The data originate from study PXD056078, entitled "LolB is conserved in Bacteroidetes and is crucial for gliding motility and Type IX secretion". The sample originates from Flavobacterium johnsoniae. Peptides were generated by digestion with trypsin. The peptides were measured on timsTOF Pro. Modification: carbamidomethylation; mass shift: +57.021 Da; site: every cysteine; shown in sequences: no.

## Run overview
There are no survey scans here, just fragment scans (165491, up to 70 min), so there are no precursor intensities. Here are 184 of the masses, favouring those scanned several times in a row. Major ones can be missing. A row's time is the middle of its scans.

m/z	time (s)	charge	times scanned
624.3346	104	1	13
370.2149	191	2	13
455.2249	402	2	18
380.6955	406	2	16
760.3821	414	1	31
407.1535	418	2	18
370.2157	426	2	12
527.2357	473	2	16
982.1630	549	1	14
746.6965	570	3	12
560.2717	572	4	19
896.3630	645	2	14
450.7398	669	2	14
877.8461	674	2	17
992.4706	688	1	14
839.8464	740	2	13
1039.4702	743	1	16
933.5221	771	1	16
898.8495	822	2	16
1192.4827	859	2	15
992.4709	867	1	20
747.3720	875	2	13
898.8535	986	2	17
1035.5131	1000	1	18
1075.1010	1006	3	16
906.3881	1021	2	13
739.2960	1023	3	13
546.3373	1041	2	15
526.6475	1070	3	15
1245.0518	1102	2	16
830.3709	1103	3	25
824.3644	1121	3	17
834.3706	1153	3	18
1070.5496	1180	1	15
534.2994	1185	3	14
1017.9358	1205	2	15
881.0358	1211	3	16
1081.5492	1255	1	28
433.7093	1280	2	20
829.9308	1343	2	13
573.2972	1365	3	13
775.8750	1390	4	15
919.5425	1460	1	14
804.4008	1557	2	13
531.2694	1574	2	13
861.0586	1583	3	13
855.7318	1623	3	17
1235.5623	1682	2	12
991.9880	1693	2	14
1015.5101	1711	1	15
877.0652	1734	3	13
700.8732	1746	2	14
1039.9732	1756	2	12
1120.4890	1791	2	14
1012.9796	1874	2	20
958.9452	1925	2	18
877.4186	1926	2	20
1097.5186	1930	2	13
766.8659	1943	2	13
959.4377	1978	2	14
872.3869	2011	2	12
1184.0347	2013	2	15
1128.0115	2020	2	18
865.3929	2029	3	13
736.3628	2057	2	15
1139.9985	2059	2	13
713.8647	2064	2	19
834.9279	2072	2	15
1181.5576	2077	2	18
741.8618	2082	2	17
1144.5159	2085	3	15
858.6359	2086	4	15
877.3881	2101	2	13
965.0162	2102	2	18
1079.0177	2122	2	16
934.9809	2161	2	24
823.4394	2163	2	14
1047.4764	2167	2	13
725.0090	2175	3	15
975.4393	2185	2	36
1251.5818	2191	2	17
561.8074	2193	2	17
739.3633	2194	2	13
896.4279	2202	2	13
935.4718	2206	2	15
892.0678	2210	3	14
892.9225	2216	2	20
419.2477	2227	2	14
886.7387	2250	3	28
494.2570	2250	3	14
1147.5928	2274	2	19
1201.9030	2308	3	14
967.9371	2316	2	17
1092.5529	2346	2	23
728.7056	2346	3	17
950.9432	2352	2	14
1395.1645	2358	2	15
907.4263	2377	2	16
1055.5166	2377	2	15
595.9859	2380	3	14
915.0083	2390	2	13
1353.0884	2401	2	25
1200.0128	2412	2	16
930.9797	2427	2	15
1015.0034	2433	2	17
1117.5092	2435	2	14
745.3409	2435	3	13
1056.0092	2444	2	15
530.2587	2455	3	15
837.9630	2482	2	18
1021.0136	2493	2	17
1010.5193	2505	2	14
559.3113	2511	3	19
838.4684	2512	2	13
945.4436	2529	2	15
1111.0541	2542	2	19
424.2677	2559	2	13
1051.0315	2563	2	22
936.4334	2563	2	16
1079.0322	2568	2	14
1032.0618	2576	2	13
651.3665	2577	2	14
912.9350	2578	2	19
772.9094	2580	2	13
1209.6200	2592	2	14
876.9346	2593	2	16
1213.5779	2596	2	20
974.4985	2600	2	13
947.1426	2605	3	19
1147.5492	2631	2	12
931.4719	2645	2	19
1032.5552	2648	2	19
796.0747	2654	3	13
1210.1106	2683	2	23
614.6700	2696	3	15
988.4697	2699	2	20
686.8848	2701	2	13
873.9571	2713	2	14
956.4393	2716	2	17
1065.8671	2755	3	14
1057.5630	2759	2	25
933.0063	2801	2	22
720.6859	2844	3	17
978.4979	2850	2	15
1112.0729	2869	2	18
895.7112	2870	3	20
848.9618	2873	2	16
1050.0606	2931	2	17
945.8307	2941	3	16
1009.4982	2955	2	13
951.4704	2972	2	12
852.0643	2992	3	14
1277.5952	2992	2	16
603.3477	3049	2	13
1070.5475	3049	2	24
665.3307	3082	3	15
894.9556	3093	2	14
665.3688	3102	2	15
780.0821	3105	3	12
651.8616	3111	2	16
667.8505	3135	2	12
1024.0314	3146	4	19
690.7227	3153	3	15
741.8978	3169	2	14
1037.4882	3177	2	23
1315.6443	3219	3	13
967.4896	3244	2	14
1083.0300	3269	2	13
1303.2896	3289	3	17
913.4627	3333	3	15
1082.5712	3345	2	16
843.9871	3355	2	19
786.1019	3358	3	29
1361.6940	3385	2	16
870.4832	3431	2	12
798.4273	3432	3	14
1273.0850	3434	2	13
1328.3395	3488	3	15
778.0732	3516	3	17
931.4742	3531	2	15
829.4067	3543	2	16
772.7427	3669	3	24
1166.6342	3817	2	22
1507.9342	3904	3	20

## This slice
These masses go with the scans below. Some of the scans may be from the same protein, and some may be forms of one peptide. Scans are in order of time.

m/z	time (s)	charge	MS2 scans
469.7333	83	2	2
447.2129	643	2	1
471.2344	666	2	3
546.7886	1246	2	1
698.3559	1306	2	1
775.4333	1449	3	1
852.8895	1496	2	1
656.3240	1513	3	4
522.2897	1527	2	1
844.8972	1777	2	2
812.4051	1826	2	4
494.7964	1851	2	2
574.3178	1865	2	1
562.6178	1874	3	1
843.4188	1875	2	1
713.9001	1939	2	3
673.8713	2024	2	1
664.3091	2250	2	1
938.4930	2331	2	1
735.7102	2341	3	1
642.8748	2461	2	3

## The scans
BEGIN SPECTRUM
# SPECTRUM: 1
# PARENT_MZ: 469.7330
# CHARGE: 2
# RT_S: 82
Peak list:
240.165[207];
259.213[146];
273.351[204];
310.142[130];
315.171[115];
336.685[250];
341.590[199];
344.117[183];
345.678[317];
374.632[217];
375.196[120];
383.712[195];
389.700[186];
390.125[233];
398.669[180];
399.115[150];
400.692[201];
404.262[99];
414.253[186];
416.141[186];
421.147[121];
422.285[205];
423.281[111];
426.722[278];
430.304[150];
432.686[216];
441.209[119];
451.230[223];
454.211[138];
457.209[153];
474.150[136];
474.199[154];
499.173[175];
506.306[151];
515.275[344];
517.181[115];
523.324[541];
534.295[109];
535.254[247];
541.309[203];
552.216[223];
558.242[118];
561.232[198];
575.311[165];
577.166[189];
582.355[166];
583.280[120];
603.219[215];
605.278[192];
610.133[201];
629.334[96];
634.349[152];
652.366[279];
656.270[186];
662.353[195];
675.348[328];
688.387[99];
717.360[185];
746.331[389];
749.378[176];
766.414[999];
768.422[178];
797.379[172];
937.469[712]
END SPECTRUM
Matched peaks:
375.20	y(6)-NH3++
383.71	y(6)++
399.12	b(4)-NH3+
416.14	b(4)+
499.17	b(5)-H2O+
506.31	y(4)-NH3+
517.18	b(5)+
523.32	y(4)+
634.35	y(5)-H2O+
652.37	y(5)+
749.38	y(6)-NH3+
766.41	y(6)+
Leading candidate: GDNETFKK (confident)

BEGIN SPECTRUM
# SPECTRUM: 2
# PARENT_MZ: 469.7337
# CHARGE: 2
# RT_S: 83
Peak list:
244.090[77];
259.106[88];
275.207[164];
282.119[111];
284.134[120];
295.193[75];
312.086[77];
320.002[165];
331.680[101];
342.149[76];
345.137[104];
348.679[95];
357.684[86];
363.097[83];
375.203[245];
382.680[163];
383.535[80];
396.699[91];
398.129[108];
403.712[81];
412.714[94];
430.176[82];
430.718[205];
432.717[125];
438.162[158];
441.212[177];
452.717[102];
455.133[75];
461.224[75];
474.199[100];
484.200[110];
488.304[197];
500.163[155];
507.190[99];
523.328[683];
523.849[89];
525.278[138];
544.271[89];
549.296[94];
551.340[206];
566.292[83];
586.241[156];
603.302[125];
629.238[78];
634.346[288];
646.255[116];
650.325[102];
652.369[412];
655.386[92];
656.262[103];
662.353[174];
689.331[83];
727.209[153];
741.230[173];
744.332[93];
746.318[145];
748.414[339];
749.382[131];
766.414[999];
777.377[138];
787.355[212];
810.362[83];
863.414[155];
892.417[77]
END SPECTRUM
Same precursor as scan 1 and at about the same time. The peaks in common include that scan's y(4)+, y(5)+ and y(6)+.
Matched peaks:
259.11	a(3)+
275.21	y(2)+
398.13	b(4)-H2O+
432.72	y(7)-NH3++
461.22	parent-NH3++
500.16	b(5)-NH3+
523.33	y(4)+
634.35	y(5)-H2O+
646.26	b(6)-H2O+
652.37	y(5)+
749.38	y(6)-NH3+
766.41	y(6)+
863.41	y(7)-H2O+
Leading candidate: GDNETFKK (confident)

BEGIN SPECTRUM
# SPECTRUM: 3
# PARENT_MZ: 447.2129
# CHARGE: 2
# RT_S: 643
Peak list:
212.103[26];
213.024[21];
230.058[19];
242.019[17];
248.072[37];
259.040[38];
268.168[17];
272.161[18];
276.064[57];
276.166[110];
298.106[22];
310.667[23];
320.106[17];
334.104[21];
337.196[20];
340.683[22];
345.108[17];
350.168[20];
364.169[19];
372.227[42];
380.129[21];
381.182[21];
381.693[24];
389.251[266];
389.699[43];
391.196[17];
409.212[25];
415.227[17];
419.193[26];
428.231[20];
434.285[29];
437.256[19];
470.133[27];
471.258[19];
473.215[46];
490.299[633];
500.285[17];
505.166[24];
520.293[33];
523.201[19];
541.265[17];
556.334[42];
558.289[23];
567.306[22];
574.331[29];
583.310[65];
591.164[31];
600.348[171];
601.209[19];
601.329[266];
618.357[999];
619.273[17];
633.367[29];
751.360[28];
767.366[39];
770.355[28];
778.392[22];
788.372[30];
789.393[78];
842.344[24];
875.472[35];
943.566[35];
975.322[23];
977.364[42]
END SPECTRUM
Matched peaks:
248.07	a(2)+
276.06	b(2)+
276.17	y(2)+
372.23	y(3)-NH3+
381.18	y(6)-NH3++
389.25	y(3)+
389.70	y(6)++
490.30	y(4)+
505.17	b(4)+
600.35	y(5)-H2O+
601.33	y(5)-NH3+
618.36	y(5)+
778.39	y(6)+
Leading candidate: DCQTLTR (confident)

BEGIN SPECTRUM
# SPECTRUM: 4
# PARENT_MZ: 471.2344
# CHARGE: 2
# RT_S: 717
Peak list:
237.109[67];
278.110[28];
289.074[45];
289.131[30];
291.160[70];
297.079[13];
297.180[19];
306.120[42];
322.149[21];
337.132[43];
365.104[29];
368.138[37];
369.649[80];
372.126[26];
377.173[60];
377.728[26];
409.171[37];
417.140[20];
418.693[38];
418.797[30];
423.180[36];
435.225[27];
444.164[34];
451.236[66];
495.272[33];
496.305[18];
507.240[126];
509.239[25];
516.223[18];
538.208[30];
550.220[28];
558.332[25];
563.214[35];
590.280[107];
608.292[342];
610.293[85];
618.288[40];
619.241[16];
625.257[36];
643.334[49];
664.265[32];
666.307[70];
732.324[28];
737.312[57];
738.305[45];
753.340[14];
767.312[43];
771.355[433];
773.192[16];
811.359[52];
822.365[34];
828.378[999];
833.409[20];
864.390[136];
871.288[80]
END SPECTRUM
Matched peaks:
377.17	y(7)-H2O++
409.17	internal-GYTS
435.23	b(4)+
507.24	y(5)+
590.28	y(6)-H2O+
608.29	y(6)+
753.34	y(7)-H2O+
771.36	y(7)+
811.36	y(8)-NH3+
828.38	y(8)+
Leading candidate: IGYTSESGK (confident)

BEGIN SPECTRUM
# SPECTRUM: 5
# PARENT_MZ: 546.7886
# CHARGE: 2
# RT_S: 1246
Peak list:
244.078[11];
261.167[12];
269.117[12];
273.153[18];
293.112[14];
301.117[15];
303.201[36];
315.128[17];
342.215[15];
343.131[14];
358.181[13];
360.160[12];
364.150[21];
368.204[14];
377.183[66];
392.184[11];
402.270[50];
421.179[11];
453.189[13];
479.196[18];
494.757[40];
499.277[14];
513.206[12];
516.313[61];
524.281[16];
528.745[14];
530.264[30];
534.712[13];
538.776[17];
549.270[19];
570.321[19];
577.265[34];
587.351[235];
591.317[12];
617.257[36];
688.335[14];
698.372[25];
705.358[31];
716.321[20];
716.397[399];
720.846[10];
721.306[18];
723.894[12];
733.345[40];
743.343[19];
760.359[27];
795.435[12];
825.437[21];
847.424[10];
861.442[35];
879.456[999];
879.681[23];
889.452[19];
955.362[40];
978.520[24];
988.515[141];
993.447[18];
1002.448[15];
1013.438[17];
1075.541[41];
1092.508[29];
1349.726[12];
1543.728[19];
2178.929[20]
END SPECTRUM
Matched peaks:
293.11	internal-YE
303.20	y(3)+
315.13	internal-EAN
360.16	b(3)-NH3+
364.15	internal-YEA
377.18	b(3)+
392.18	internal-VYE
402.27	y(4)+
516.31	y(5)+
549.27	a(5)+
570.32	y(6)-NH3+
577.27	b(5)+
587.35	y(6)+
698.37	y(7)-H2O+
716.40	y(7)+
861.44	y(8)-H2O+
879.46	y(8)+
978.52	y(9)+
Leading candidate: NVYEANVGVK (confident)

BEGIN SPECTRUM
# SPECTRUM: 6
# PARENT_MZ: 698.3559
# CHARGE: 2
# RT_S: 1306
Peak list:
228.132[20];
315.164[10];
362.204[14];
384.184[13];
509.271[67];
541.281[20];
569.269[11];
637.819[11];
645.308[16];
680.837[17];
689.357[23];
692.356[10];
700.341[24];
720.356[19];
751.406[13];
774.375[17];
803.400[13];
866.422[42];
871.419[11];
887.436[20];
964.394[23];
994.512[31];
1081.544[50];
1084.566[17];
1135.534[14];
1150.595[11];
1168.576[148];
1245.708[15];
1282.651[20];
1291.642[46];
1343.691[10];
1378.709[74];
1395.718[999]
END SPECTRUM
Matched peaks:
228.13	b(2)+
315.16	b(3)+
362.20	y(3)+
384.18	b(4)-H2O+
509.27	y(4)+
541.28	y(9)++
645.31	b(6)+
689.36	parent-H2O++
751.41	y(6)+
774.38	b(7)+
866.42	y(7)+
887.44	b(8)+
994.51	y(8)+
1081.54	y(9)+
1135.53	b(10)+
1150.60	y(10)-H2O+
1168.58	y(10)+
Leading candidate: NLSSKDEIFTNK (confident)

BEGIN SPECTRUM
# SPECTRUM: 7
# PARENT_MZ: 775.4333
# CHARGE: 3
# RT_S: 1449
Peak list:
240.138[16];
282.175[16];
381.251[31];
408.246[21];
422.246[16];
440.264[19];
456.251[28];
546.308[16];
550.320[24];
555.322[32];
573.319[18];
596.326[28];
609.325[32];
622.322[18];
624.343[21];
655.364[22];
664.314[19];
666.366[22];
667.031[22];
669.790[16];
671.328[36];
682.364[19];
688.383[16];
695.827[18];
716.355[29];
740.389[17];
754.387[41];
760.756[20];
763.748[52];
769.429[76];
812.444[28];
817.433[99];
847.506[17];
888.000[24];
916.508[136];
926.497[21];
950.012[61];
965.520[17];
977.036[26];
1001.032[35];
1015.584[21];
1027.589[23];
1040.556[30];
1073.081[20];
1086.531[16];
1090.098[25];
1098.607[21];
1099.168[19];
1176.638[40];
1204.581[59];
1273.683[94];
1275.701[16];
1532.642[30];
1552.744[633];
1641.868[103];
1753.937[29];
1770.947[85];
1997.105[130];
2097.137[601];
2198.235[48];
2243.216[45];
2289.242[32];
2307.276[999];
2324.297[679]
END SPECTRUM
Matched peaks:
440.26	b(8)++
555.32	b(5)+
596.33	b(11)-NH3++
655.36	b(12)++
666.37	y(12)++
769.43	parent-H2O+++
812.44	y(15)-H2O++
817.43	y(7)+
916.51	y(8)+
950.01	y(17)++
1015.58	y(9)+
1040.56	y(19)-NH3++
1090.10	y(20)-NH3++
1098.61	y(20)++
1641.87	y(15)+
2097.14	y(19)+
Leading candidate: QVVVEKPVNNTTVVNDKDVVK (confident)

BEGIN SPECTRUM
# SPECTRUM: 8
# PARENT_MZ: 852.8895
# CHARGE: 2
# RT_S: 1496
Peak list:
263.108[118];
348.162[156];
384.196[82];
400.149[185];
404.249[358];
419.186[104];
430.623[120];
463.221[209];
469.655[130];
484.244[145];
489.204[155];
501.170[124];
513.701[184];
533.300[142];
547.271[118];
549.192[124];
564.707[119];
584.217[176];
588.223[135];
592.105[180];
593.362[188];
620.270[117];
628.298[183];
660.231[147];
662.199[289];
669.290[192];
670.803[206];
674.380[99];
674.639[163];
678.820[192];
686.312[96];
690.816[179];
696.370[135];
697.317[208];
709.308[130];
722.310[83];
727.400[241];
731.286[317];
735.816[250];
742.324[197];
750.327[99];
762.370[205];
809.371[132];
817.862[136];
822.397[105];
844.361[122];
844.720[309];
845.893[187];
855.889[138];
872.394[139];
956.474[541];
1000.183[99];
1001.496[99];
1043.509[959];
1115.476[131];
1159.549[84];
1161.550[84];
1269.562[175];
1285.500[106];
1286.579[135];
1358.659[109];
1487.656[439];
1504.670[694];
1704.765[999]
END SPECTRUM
Matched peaks:
348.16	b(3)+
404.25	y(4)+
484.24	b(5)-CH4SO+
533.30	y(5)+
670.80	y(12)-NH3++
696.37	y(6)+
809.37	y(14)++
956.47	y(8)+
1043.51	y(9)+
1269.56	y(11)-NH3+
1286.58	y(11)+
1487.66	y(13)-NH3+
1504.67	y(13)+
Leading candidate: SIM[Oxidation]AENSPYYETGVK (confident)

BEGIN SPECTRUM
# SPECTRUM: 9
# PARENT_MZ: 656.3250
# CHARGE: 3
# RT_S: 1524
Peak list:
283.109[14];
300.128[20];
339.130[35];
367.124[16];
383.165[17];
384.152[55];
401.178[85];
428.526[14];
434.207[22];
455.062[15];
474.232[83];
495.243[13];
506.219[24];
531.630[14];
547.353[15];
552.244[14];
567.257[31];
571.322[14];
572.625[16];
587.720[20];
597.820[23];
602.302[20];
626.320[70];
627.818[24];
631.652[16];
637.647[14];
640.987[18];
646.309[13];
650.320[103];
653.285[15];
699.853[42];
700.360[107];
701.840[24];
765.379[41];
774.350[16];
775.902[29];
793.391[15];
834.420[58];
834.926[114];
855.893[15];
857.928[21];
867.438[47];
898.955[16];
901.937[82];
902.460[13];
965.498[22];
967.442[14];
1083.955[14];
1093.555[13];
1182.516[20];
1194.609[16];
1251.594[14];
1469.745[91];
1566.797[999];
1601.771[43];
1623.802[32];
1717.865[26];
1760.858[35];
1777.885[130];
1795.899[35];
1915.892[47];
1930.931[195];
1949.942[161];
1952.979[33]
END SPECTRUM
Matched peaks:
283.11	b(3)-NH3+
300.13	b(3)+
383.17	b(4)-H2O+
384.15	b(4)-NH3+
401.18	b(4)+
474.23	y(4)+
552.24	b(6)-NH3+
597.82	y(10)++
626.32	y(11)++
650.32	parent-H2O+++
699.85	y(12)++
765.38	y(6)+
834.42	y(15)++
834.93	y(15)++ isotope
965.50	y(8)+
1093.56	y(9)+
1194.61	y(10)+
1469.75	y(13)+
1566.80	y(14)+
1777.89	y(16)-H2O+
1795.90	y(16)+
Leading candidate: GNQTPAFGTQVTYKPSDR (confident)

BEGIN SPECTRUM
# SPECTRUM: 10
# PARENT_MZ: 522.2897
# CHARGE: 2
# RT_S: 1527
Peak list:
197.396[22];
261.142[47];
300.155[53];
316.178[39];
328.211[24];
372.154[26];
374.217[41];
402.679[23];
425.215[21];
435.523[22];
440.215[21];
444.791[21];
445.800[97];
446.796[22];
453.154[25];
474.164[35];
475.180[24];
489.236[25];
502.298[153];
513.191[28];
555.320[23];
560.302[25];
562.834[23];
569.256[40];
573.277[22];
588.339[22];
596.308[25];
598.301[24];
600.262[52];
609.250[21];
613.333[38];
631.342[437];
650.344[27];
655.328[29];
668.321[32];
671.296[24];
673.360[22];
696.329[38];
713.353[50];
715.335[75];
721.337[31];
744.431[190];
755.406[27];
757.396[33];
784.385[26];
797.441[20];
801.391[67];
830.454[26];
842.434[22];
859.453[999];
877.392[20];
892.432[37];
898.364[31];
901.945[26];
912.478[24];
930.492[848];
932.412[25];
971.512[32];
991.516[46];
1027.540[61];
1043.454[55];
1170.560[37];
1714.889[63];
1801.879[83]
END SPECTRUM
Matched peaks:
300.16	b(3)+
316.18	y(5)++
372.15	internal-ENQ
502.30	y(4)+
613.33	y(5)-H2O+
631.34	y(5)+
744.43	y(6)+
784.39	b(7)+
842.43	y(7)-NH3+
859.45	y(7)+
912.48	y(8)-H2O+
930.49	y(8)+
Leading candidate: IADLENQIK (confident)

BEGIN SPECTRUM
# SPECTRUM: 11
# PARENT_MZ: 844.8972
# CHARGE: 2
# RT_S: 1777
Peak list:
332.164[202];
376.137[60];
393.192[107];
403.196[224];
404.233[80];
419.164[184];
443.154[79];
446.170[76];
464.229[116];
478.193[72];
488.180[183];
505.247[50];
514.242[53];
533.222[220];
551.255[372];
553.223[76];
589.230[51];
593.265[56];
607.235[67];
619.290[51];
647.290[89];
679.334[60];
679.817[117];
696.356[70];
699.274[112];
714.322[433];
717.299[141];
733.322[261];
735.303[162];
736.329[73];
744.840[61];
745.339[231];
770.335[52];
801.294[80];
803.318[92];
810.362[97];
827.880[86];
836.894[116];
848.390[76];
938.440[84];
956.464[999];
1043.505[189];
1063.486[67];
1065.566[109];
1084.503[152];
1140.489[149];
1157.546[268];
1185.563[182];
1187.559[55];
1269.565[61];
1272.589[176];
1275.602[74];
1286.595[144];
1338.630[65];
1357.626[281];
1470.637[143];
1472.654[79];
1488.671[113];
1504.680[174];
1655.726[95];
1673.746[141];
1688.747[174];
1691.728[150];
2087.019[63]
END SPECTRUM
Compared with scan 8, the neutral mass is about 15.98 Da lighter. The peaks in common include that scan's y(6)+, y(8)+, y(9)+ and y(11)+. Moved by the same mass: that scan's y(13)+ to 1488.67.
Matched peaks:
332.16	b(3)+
403.20	b(4)+
446.17	internal-MAEN
679.33	y(6)-NH3+
696.36	y(6)+
733.32	b(7)+
736.33	y(13)-NH3++
744.84	y(13)++
956.46	y(8)+
1043.51	y(9)+
1157.55	y(10)+
1269.57	y(11)-NH3+
1286.60	y(11)+
1357.63	y(12)+
1488.67	y(13)+
Leading candidate: SIMAENSPYYETGVK (confident)
Looks chimeric with: ADMTSTQIEYSAMSR (2+), giving y(3)+ 393.19, y(4)+ 464.23, b(6)+ 607.24, y(6)+ 714.32, b(7)+ 735.30, y(9)+ 1084.50, b(10)+ 1140.49, y(10)+ 1185.56, y(11)+ 1272.59, y(13)+ 1504.68

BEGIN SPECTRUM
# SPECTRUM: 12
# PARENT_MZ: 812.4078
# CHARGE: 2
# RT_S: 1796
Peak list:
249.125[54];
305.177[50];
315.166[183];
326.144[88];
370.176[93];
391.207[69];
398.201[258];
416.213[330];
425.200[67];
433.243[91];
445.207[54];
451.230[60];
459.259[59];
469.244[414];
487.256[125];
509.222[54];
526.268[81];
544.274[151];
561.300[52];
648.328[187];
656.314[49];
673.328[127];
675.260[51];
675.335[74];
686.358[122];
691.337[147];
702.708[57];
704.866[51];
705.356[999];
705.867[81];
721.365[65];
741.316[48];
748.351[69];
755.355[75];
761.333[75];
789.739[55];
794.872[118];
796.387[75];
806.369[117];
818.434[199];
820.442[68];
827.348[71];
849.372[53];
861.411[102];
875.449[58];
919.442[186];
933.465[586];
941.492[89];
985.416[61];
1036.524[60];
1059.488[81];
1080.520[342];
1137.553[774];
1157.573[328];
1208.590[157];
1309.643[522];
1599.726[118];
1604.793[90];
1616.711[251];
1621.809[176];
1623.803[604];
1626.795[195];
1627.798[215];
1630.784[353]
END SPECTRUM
Matched peaks:
305.18	y(3)+
315.17	b(3)+
398.20	b(4)-H2O+
416.21	b(4)+
433.24	y(4)+
459.26	a(5)+
469.24	b(5)-H2O+
487.26	b(5)+
526.27	b(6)-H2O+
544.27	b(6)+
561.30	y(5)+
648.33	y(6)+
673.33	b(7)-H2O+
691.34	b(7)+
704.87	y(14)++
705.36	y(7)+
806.37	b(8)+
818.43	y(8)+
919.44	b(9)+
933.47	y(9)+
1080.52	y(10)+
1137.55	y(11)+
1208.59	y(12)+
1309.64	y(13)+
1623.80	parent+
Leading candidate: TNVTAGFDIGSQQSAK (confident)

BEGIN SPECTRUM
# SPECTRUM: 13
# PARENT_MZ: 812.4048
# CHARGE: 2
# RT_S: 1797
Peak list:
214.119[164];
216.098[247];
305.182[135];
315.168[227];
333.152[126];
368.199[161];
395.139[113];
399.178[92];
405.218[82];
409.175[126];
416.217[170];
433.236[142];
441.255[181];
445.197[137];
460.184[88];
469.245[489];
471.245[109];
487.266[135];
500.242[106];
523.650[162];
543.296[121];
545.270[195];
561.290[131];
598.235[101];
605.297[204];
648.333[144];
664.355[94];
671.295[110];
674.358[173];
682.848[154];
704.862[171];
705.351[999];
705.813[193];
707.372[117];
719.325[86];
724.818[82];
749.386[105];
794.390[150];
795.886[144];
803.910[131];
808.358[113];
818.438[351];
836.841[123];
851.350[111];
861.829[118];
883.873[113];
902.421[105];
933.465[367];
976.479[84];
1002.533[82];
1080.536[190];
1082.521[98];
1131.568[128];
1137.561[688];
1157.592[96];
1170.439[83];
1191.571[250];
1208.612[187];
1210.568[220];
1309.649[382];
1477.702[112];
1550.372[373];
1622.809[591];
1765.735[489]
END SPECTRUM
Same precursor as scan 12 and at about the same time. The peaks in common include that scan's y(7)+, y(8)+, y(9)+, y(10)+, y(11)+, y(12)+, y(13)+ and y(14)++.
Matched peaks:
214.12	internal-NV
216.10	b(2)+
305.18	y(3)+
315.17	b(3)+
416.22	b(4)+
433.24	y(4)+
469.25	b(5)-H2O+
543.30	y(5)-H2O+
648.33	y(6)+
704.86	y(14)++
705.35	y(7)+
818.44	y(8)+
902.42	b(9)-NH3+
933.47	y(9)+
976.48	b(10)+
1080.54	y(10)+
1137.56	y(11)+
1191.57	b(12)+
1208.61	y(12)+
1309.65	y(13)+
1477.70	b(15)+
Leading candidate: TNVTAGFDIGSQQSAK (confident)

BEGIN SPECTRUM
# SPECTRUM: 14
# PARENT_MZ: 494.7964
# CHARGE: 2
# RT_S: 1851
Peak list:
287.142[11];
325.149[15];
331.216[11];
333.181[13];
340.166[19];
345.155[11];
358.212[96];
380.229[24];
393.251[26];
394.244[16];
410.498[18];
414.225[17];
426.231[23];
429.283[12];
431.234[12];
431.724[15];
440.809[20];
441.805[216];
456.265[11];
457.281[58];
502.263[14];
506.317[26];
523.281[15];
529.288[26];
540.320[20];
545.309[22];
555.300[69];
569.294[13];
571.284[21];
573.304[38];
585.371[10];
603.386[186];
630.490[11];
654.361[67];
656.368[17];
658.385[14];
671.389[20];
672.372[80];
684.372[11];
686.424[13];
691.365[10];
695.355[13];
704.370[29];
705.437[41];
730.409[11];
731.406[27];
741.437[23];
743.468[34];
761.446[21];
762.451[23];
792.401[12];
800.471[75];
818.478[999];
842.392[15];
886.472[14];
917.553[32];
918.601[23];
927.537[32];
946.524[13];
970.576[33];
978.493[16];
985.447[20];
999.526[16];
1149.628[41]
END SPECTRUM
Matched peaks:
358.21	internal-PIF
393.25	y(3)+
457.28	internal-PIFV
603.39	y(5)+
686.42	y(6)-H2O+
761.45	y(7)+
800.47	y(8)-H2O+
818.48	y(8)+
917.55	y(9)+
Leading candidate: AVGGTPIFVK (confident)

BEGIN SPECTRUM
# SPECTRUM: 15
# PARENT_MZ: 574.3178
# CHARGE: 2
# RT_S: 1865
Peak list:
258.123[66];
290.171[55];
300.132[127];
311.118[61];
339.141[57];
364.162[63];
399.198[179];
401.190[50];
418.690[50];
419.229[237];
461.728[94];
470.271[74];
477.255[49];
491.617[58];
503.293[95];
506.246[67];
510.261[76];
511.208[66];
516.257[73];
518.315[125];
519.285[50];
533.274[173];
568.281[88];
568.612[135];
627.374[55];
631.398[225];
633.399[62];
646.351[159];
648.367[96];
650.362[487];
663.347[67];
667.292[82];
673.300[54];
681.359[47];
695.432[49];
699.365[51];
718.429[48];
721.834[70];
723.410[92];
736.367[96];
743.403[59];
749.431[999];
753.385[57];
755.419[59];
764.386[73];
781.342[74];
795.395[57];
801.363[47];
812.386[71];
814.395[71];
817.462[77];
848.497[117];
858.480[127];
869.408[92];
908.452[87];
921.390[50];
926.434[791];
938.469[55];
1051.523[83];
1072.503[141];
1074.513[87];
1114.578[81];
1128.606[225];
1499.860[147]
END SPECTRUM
Matched peaks:
300.13	b(3)+
399.20	b(4)+
503.29	y(4)+
650.36	y(5)+
749.43	y(6)+
848.50	y(7)+
Leading candidate: ANNVVFTINR (probable)

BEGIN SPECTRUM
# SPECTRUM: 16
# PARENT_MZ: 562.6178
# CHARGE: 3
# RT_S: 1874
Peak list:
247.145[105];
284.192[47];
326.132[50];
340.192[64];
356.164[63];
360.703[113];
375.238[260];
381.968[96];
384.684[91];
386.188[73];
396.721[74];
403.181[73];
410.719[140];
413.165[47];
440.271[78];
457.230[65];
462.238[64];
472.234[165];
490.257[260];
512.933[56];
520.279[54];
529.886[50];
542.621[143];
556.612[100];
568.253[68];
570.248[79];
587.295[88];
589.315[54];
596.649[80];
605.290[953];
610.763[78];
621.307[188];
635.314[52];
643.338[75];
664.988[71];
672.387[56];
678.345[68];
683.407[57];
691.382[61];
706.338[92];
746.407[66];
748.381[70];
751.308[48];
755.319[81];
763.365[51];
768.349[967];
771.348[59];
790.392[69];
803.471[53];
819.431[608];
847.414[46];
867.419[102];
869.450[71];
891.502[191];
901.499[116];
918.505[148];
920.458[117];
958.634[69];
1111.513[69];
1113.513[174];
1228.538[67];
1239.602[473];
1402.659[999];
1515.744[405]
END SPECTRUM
Matched peaks:
284.19	b(3)+
375.24	y(3)+
384.68	y(6)++
490.26	y(4)+
520.28	internal-LYKD
556.61	parent-H2O+++
605.29	y(5)+
672.39	b(6)-H2O+
768.35	y(6)+
819.43	b(7)+
867.42	y(7)+
918.51	b(8)+
1111.51	y(9)+
1239.60	y(10)+
1402.66	y(11)+
1515.74	y(12)+
Leading candidate: GLLYKDEVYDDSIR (confident)

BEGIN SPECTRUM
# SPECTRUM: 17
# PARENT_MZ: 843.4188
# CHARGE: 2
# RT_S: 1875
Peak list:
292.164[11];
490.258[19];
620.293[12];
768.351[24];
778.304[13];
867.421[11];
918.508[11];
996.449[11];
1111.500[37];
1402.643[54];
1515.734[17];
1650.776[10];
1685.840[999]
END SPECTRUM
The same neutral mass as scan 16, at another charge and at about the same time. Recurring here: scan 16's b(8)+, y(4)+, y(6)+, y(7)+, y(9)+, y(11)+ and y(12)+.
Matched peaks:
490.26	y(4)+
620.29	y(10)++
768.35	y(6)+
867.42	y(7)+
918.51	b(8)+
996.45	y(8)+
1111.50	y(9)+
1402.64	y(11)+
1515.73	y(12)+
1685.84	parent+
Leading candidate: GLLYKDEVYDDSIR (confident)

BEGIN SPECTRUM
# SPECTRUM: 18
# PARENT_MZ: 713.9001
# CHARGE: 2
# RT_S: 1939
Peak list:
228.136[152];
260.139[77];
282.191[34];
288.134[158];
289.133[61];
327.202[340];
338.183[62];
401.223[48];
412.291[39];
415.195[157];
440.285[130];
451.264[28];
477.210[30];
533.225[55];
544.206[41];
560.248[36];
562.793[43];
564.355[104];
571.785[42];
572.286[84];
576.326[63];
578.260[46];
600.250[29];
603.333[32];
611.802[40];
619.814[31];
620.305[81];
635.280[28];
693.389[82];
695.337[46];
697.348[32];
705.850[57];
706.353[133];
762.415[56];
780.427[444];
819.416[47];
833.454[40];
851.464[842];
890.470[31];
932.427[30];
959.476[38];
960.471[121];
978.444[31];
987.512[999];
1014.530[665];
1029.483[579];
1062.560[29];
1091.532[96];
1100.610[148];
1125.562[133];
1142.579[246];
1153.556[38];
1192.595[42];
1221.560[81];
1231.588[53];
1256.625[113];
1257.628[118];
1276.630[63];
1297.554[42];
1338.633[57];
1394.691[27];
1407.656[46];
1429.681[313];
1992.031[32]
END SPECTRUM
Matched peaks:
228.14	b(2)+
327.20	b(3)+
412.29	a(4)+
440.29	b(4)+
576.33	y(5)+
819.42	y(8)+
833.45	b(9)-H2O+
851.46	b(9)+
890.47	y(9)+
987.51	y(10)+
1100.61	y(11)+
Leading candidate: LNVIPAGADTSIQK (probable)
Looks chimeric with: TANQYASELIYR (2+), giving y(2)+ 338.18, b(4)+ 415.20, y(3)+ 451.26, y(4)+ 564.36, b(5)+ 578.26, y(5)+ 693.39, y(6)+ 780.43, y(8)+ 1014.53, b(10)+ 1091.53, y(9)+ 1142.58, y(10)+ 1256.63

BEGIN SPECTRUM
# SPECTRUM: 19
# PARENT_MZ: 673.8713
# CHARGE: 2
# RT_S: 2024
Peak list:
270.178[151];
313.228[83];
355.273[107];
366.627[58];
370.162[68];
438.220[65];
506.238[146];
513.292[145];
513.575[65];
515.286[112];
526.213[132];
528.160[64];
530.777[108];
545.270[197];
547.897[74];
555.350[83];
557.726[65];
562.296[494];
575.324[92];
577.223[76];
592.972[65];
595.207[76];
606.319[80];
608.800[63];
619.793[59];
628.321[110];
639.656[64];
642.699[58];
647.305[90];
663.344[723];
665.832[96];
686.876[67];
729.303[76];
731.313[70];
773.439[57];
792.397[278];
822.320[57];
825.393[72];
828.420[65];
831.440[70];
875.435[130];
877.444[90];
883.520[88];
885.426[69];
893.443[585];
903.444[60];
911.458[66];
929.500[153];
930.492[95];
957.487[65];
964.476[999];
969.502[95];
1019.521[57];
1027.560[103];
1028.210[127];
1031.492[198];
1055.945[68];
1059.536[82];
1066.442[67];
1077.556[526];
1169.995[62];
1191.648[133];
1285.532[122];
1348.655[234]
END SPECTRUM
Matched peaks:
270.18	b(3)+
438.22	y(8)-H2O++
530.78	y(10)-NH3++
545.27	y(5)-NH3+
555.35	b(6)+
562.30	y(5)+
663.34	y(6)+
792.40	y(7)+
875.44	y(8)-H2O+
893.44	y(8)+
964.48	y(9)+
1059.54	y(10)-H2O+
1077.56	y(10)+
Leading candidate: GVIIATETPNGFK (confident)

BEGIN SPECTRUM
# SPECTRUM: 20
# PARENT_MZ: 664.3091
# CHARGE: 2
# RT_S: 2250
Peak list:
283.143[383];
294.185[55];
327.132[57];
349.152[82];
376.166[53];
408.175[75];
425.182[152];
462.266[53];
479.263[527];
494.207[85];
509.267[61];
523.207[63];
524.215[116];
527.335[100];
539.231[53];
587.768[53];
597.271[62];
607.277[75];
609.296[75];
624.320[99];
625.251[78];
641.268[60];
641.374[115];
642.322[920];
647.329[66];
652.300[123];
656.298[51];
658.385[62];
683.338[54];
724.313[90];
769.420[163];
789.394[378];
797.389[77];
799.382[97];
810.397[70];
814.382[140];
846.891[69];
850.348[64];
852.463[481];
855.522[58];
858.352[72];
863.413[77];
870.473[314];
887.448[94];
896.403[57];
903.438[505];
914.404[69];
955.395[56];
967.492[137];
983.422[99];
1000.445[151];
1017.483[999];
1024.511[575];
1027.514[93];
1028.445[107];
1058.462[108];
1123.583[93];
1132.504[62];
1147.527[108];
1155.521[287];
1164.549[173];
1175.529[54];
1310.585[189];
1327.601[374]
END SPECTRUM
Matched peaks:
283.14	a(2)+
294.19	y(2)+
349.15	internal-YGQ
425.18	b(3)+
479.26	y(4)+
539.23	b(4)+
642.32	y(5)+
789.39	y(6)+
903.44	y(7)+
1000.45	y(8)-NH3+
1017.48	y(8)+
1147.53	y(9)-NH3+
1164.55	y(9)+
Leading candidate: YFNNFYGQFK (confident)
Looks chimeric with: KQAVVDQTVGGINYLMEK (3+), giving b(7)+ 769.42, y(6)+ 797.39, b(8)+ 870.47, y(8)+ 967.49, y(9)+ 1024.51, y(10)+ 1123.58

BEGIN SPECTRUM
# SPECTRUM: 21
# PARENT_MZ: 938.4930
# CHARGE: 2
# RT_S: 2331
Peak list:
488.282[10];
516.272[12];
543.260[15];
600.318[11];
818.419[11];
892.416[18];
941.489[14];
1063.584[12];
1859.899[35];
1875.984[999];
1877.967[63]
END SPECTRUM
Matched peaks:
1063.58	y(10)+
1875.98	parent+
Leading candidate: KNPSASLDIIGYADQVGK (possible)

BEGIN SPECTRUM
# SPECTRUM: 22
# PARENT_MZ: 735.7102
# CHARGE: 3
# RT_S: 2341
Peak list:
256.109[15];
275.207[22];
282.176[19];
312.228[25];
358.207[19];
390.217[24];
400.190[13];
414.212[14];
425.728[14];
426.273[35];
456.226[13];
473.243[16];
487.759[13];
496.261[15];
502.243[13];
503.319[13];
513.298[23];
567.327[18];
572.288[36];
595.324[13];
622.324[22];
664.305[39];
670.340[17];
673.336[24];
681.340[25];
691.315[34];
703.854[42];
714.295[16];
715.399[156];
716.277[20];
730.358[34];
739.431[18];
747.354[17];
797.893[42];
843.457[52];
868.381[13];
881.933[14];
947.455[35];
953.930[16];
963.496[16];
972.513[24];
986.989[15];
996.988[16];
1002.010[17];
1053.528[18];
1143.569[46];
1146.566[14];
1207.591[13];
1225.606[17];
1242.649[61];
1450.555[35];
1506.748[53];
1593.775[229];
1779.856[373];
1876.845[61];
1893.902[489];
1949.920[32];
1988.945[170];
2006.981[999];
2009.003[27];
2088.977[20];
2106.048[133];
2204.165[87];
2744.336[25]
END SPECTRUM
Matched peaks:
275.21	y(2)+
312.23	b(3)+
358.21	y(6)++
414.21	internal-LNW
426.27	b(4)+
503.32	y(4)+
572.29	y(10)++
595.32	b(5)-NH3+
715.40	y(6)+
843.46	y(7)+
947.46	y(16)++
963.50	b(8)+
972.51	y(8)+
1053.53	y(18)++
1143.57	y(10)+
1225.61	y(11)-NH3+
1242.65	y(11)+
1506.75	y(13)+
1593.78	y(14)+
1779.86	y(15)+
1893.90	y(16)+
2006.98	y(17)+
2106.05	y(18)+
Leading candidate: VVLNWSTYVGNEQPDIDKK (confident)

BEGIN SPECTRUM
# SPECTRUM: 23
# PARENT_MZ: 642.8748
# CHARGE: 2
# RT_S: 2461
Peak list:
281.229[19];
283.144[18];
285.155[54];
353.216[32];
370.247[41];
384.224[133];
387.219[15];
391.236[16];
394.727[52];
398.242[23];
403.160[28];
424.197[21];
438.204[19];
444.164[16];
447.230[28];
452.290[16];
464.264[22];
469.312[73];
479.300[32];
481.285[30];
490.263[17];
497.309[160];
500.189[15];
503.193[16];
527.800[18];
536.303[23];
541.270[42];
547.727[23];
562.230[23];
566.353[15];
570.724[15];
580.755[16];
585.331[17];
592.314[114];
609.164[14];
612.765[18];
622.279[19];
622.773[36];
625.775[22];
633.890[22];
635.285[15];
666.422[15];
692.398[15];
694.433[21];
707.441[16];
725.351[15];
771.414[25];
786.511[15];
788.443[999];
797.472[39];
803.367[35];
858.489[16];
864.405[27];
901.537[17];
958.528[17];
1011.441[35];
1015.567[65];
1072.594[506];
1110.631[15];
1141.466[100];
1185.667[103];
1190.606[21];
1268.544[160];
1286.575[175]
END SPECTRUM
Matched peaks:
285.16	internal-IGGG
384.22	b(5)+
394.73	y(8)++
447.23	y(4)-NH3+
464.26	y(4)+
469.31	a(6)+
479.30	b(6)-H2O+
497.31	b(6)+
592.31	y(6)+
771.41	y(8)-NH3+
788.44	y(8)+
901.54	y(9)+
958.53	y(10)+
1015.57	y(11)+
1072.59	y(12)+
1110.63	b(13)+
1185.67	y(13)+
Leading candidate: VIGGGLPVGAFAAR (confident)

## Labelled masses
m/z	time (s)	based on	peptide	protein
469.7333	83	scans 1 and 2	GDNETFKK	hemL
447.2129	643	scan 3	DCQTLTR	Beta-barrel porin-2, OmpL-like. bbp2 (A5FIH3)
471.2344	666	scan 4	IGYTSESGK	Beta-barrel porin-2, OmpL-like. bbp2 (A5FIH3)
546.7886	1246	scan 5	NVYEANVGVK	Beta-barrel porin-2, OmpL-like. bbp2 (A5FIH3)
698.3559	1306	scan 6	NLSSKDEIFTNK	Beta-barrel porin-2, OmpL-like. bbp2 (A5FIH3)
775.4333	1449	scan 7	QVVVEKPVNNTTVVNDKDVVK	OmpA-OmpF porin, OOP family (A0A1M5R9S3)
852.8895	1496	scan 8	SIM[Oxidation]AENSPYYETGVK	Beta-barrel porin-2, OmpL-like. bbp2 (A5FIH3)
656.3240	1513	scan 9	GNQTPAFGTQVTYKPSDR	Beta-barrel porin-2, OmpL-like. bbp2 (A5FIH3)
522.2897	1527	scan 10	IADLENQIK	OmpA-OmpF porin, OOP family (A0A1M5R9S3)
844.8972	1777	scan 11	SIMAENSPYYETGVK	Beta-barrel porin-2, OmpL-like. bbp2 (A5FIH3)
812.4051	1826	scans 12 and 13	TNVTAGFDIGSQQSAK	Beta-barrel porin-2, OmpL-like. bbp2 (A5FIH3)
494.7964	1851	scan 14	AVGGTPIFVK	hemL
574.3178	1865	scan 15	ANNVVFTINR	hemL
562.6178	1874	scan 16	GLLYKDEVYDDSIR	S1 motif domain-containing protein (A0A1M5V0R8)
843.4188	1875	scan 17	GLLYKDEVYDDSIR	S1 motif domain-containing protein (A0A1M5V0R8)
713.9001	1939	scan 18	LNVIPAGADTSIQK	OmpA-OmpF porin, OOP family (A0A1M5R9S3)
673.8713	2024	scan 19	GVIIATETPNGFK	Beta-barrel porin-2, OmpL-like. bbp2 (A5FIH3)
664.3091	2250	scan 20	YFNNFYGQFK	Beta-barrel porin-2, OmpL-like. bbp2 (A5FIH3)
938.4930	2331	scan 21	KNPSASLDIIGYADQVGK (uncertain)	OmpA-OmpF porin, OOP family (A0A1M5R9S3), if the peptide is right
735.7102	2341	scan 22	VVLNWSTYVGNEQPDIDKK	Beta-barrel porin-2, OmpL-like. bbp2 (A5FIH3)
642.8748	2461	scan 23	VIGGGLPVGAFAAR	hemL

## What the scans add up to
- Scans 1, 2, 14, 15 and 23: 4 peptides of Glutamate-1-semialdehyde 2,1-aminomutase (hemL, A5FIM3). These scans cover residues 30-39, 268-281, 344-353 and 376-383 of its 428 residues.
- Scans 3, 4, 5, 6, 8, 9, 11, 12, 13, 19, 20 and 22: 10 peptides of Beta-barrel porin-2, OmpL-like. bbp2 (Fjoh_1972, A5FIH3). These scans cover residues 103-112, 139-169, 188-224, 227-236, 241-256, 293-305 and 329-340 of its 359 residues.
- Scans 7, 10 and 18: 3 peptides of OmpA-OmpF porin, OOP family (SAMN05444388_10859, A0A1M5R9S3). These scans cover residues 230-238, 244-264 and 346-359 of its 376 residues. Scan 21 may belong here too.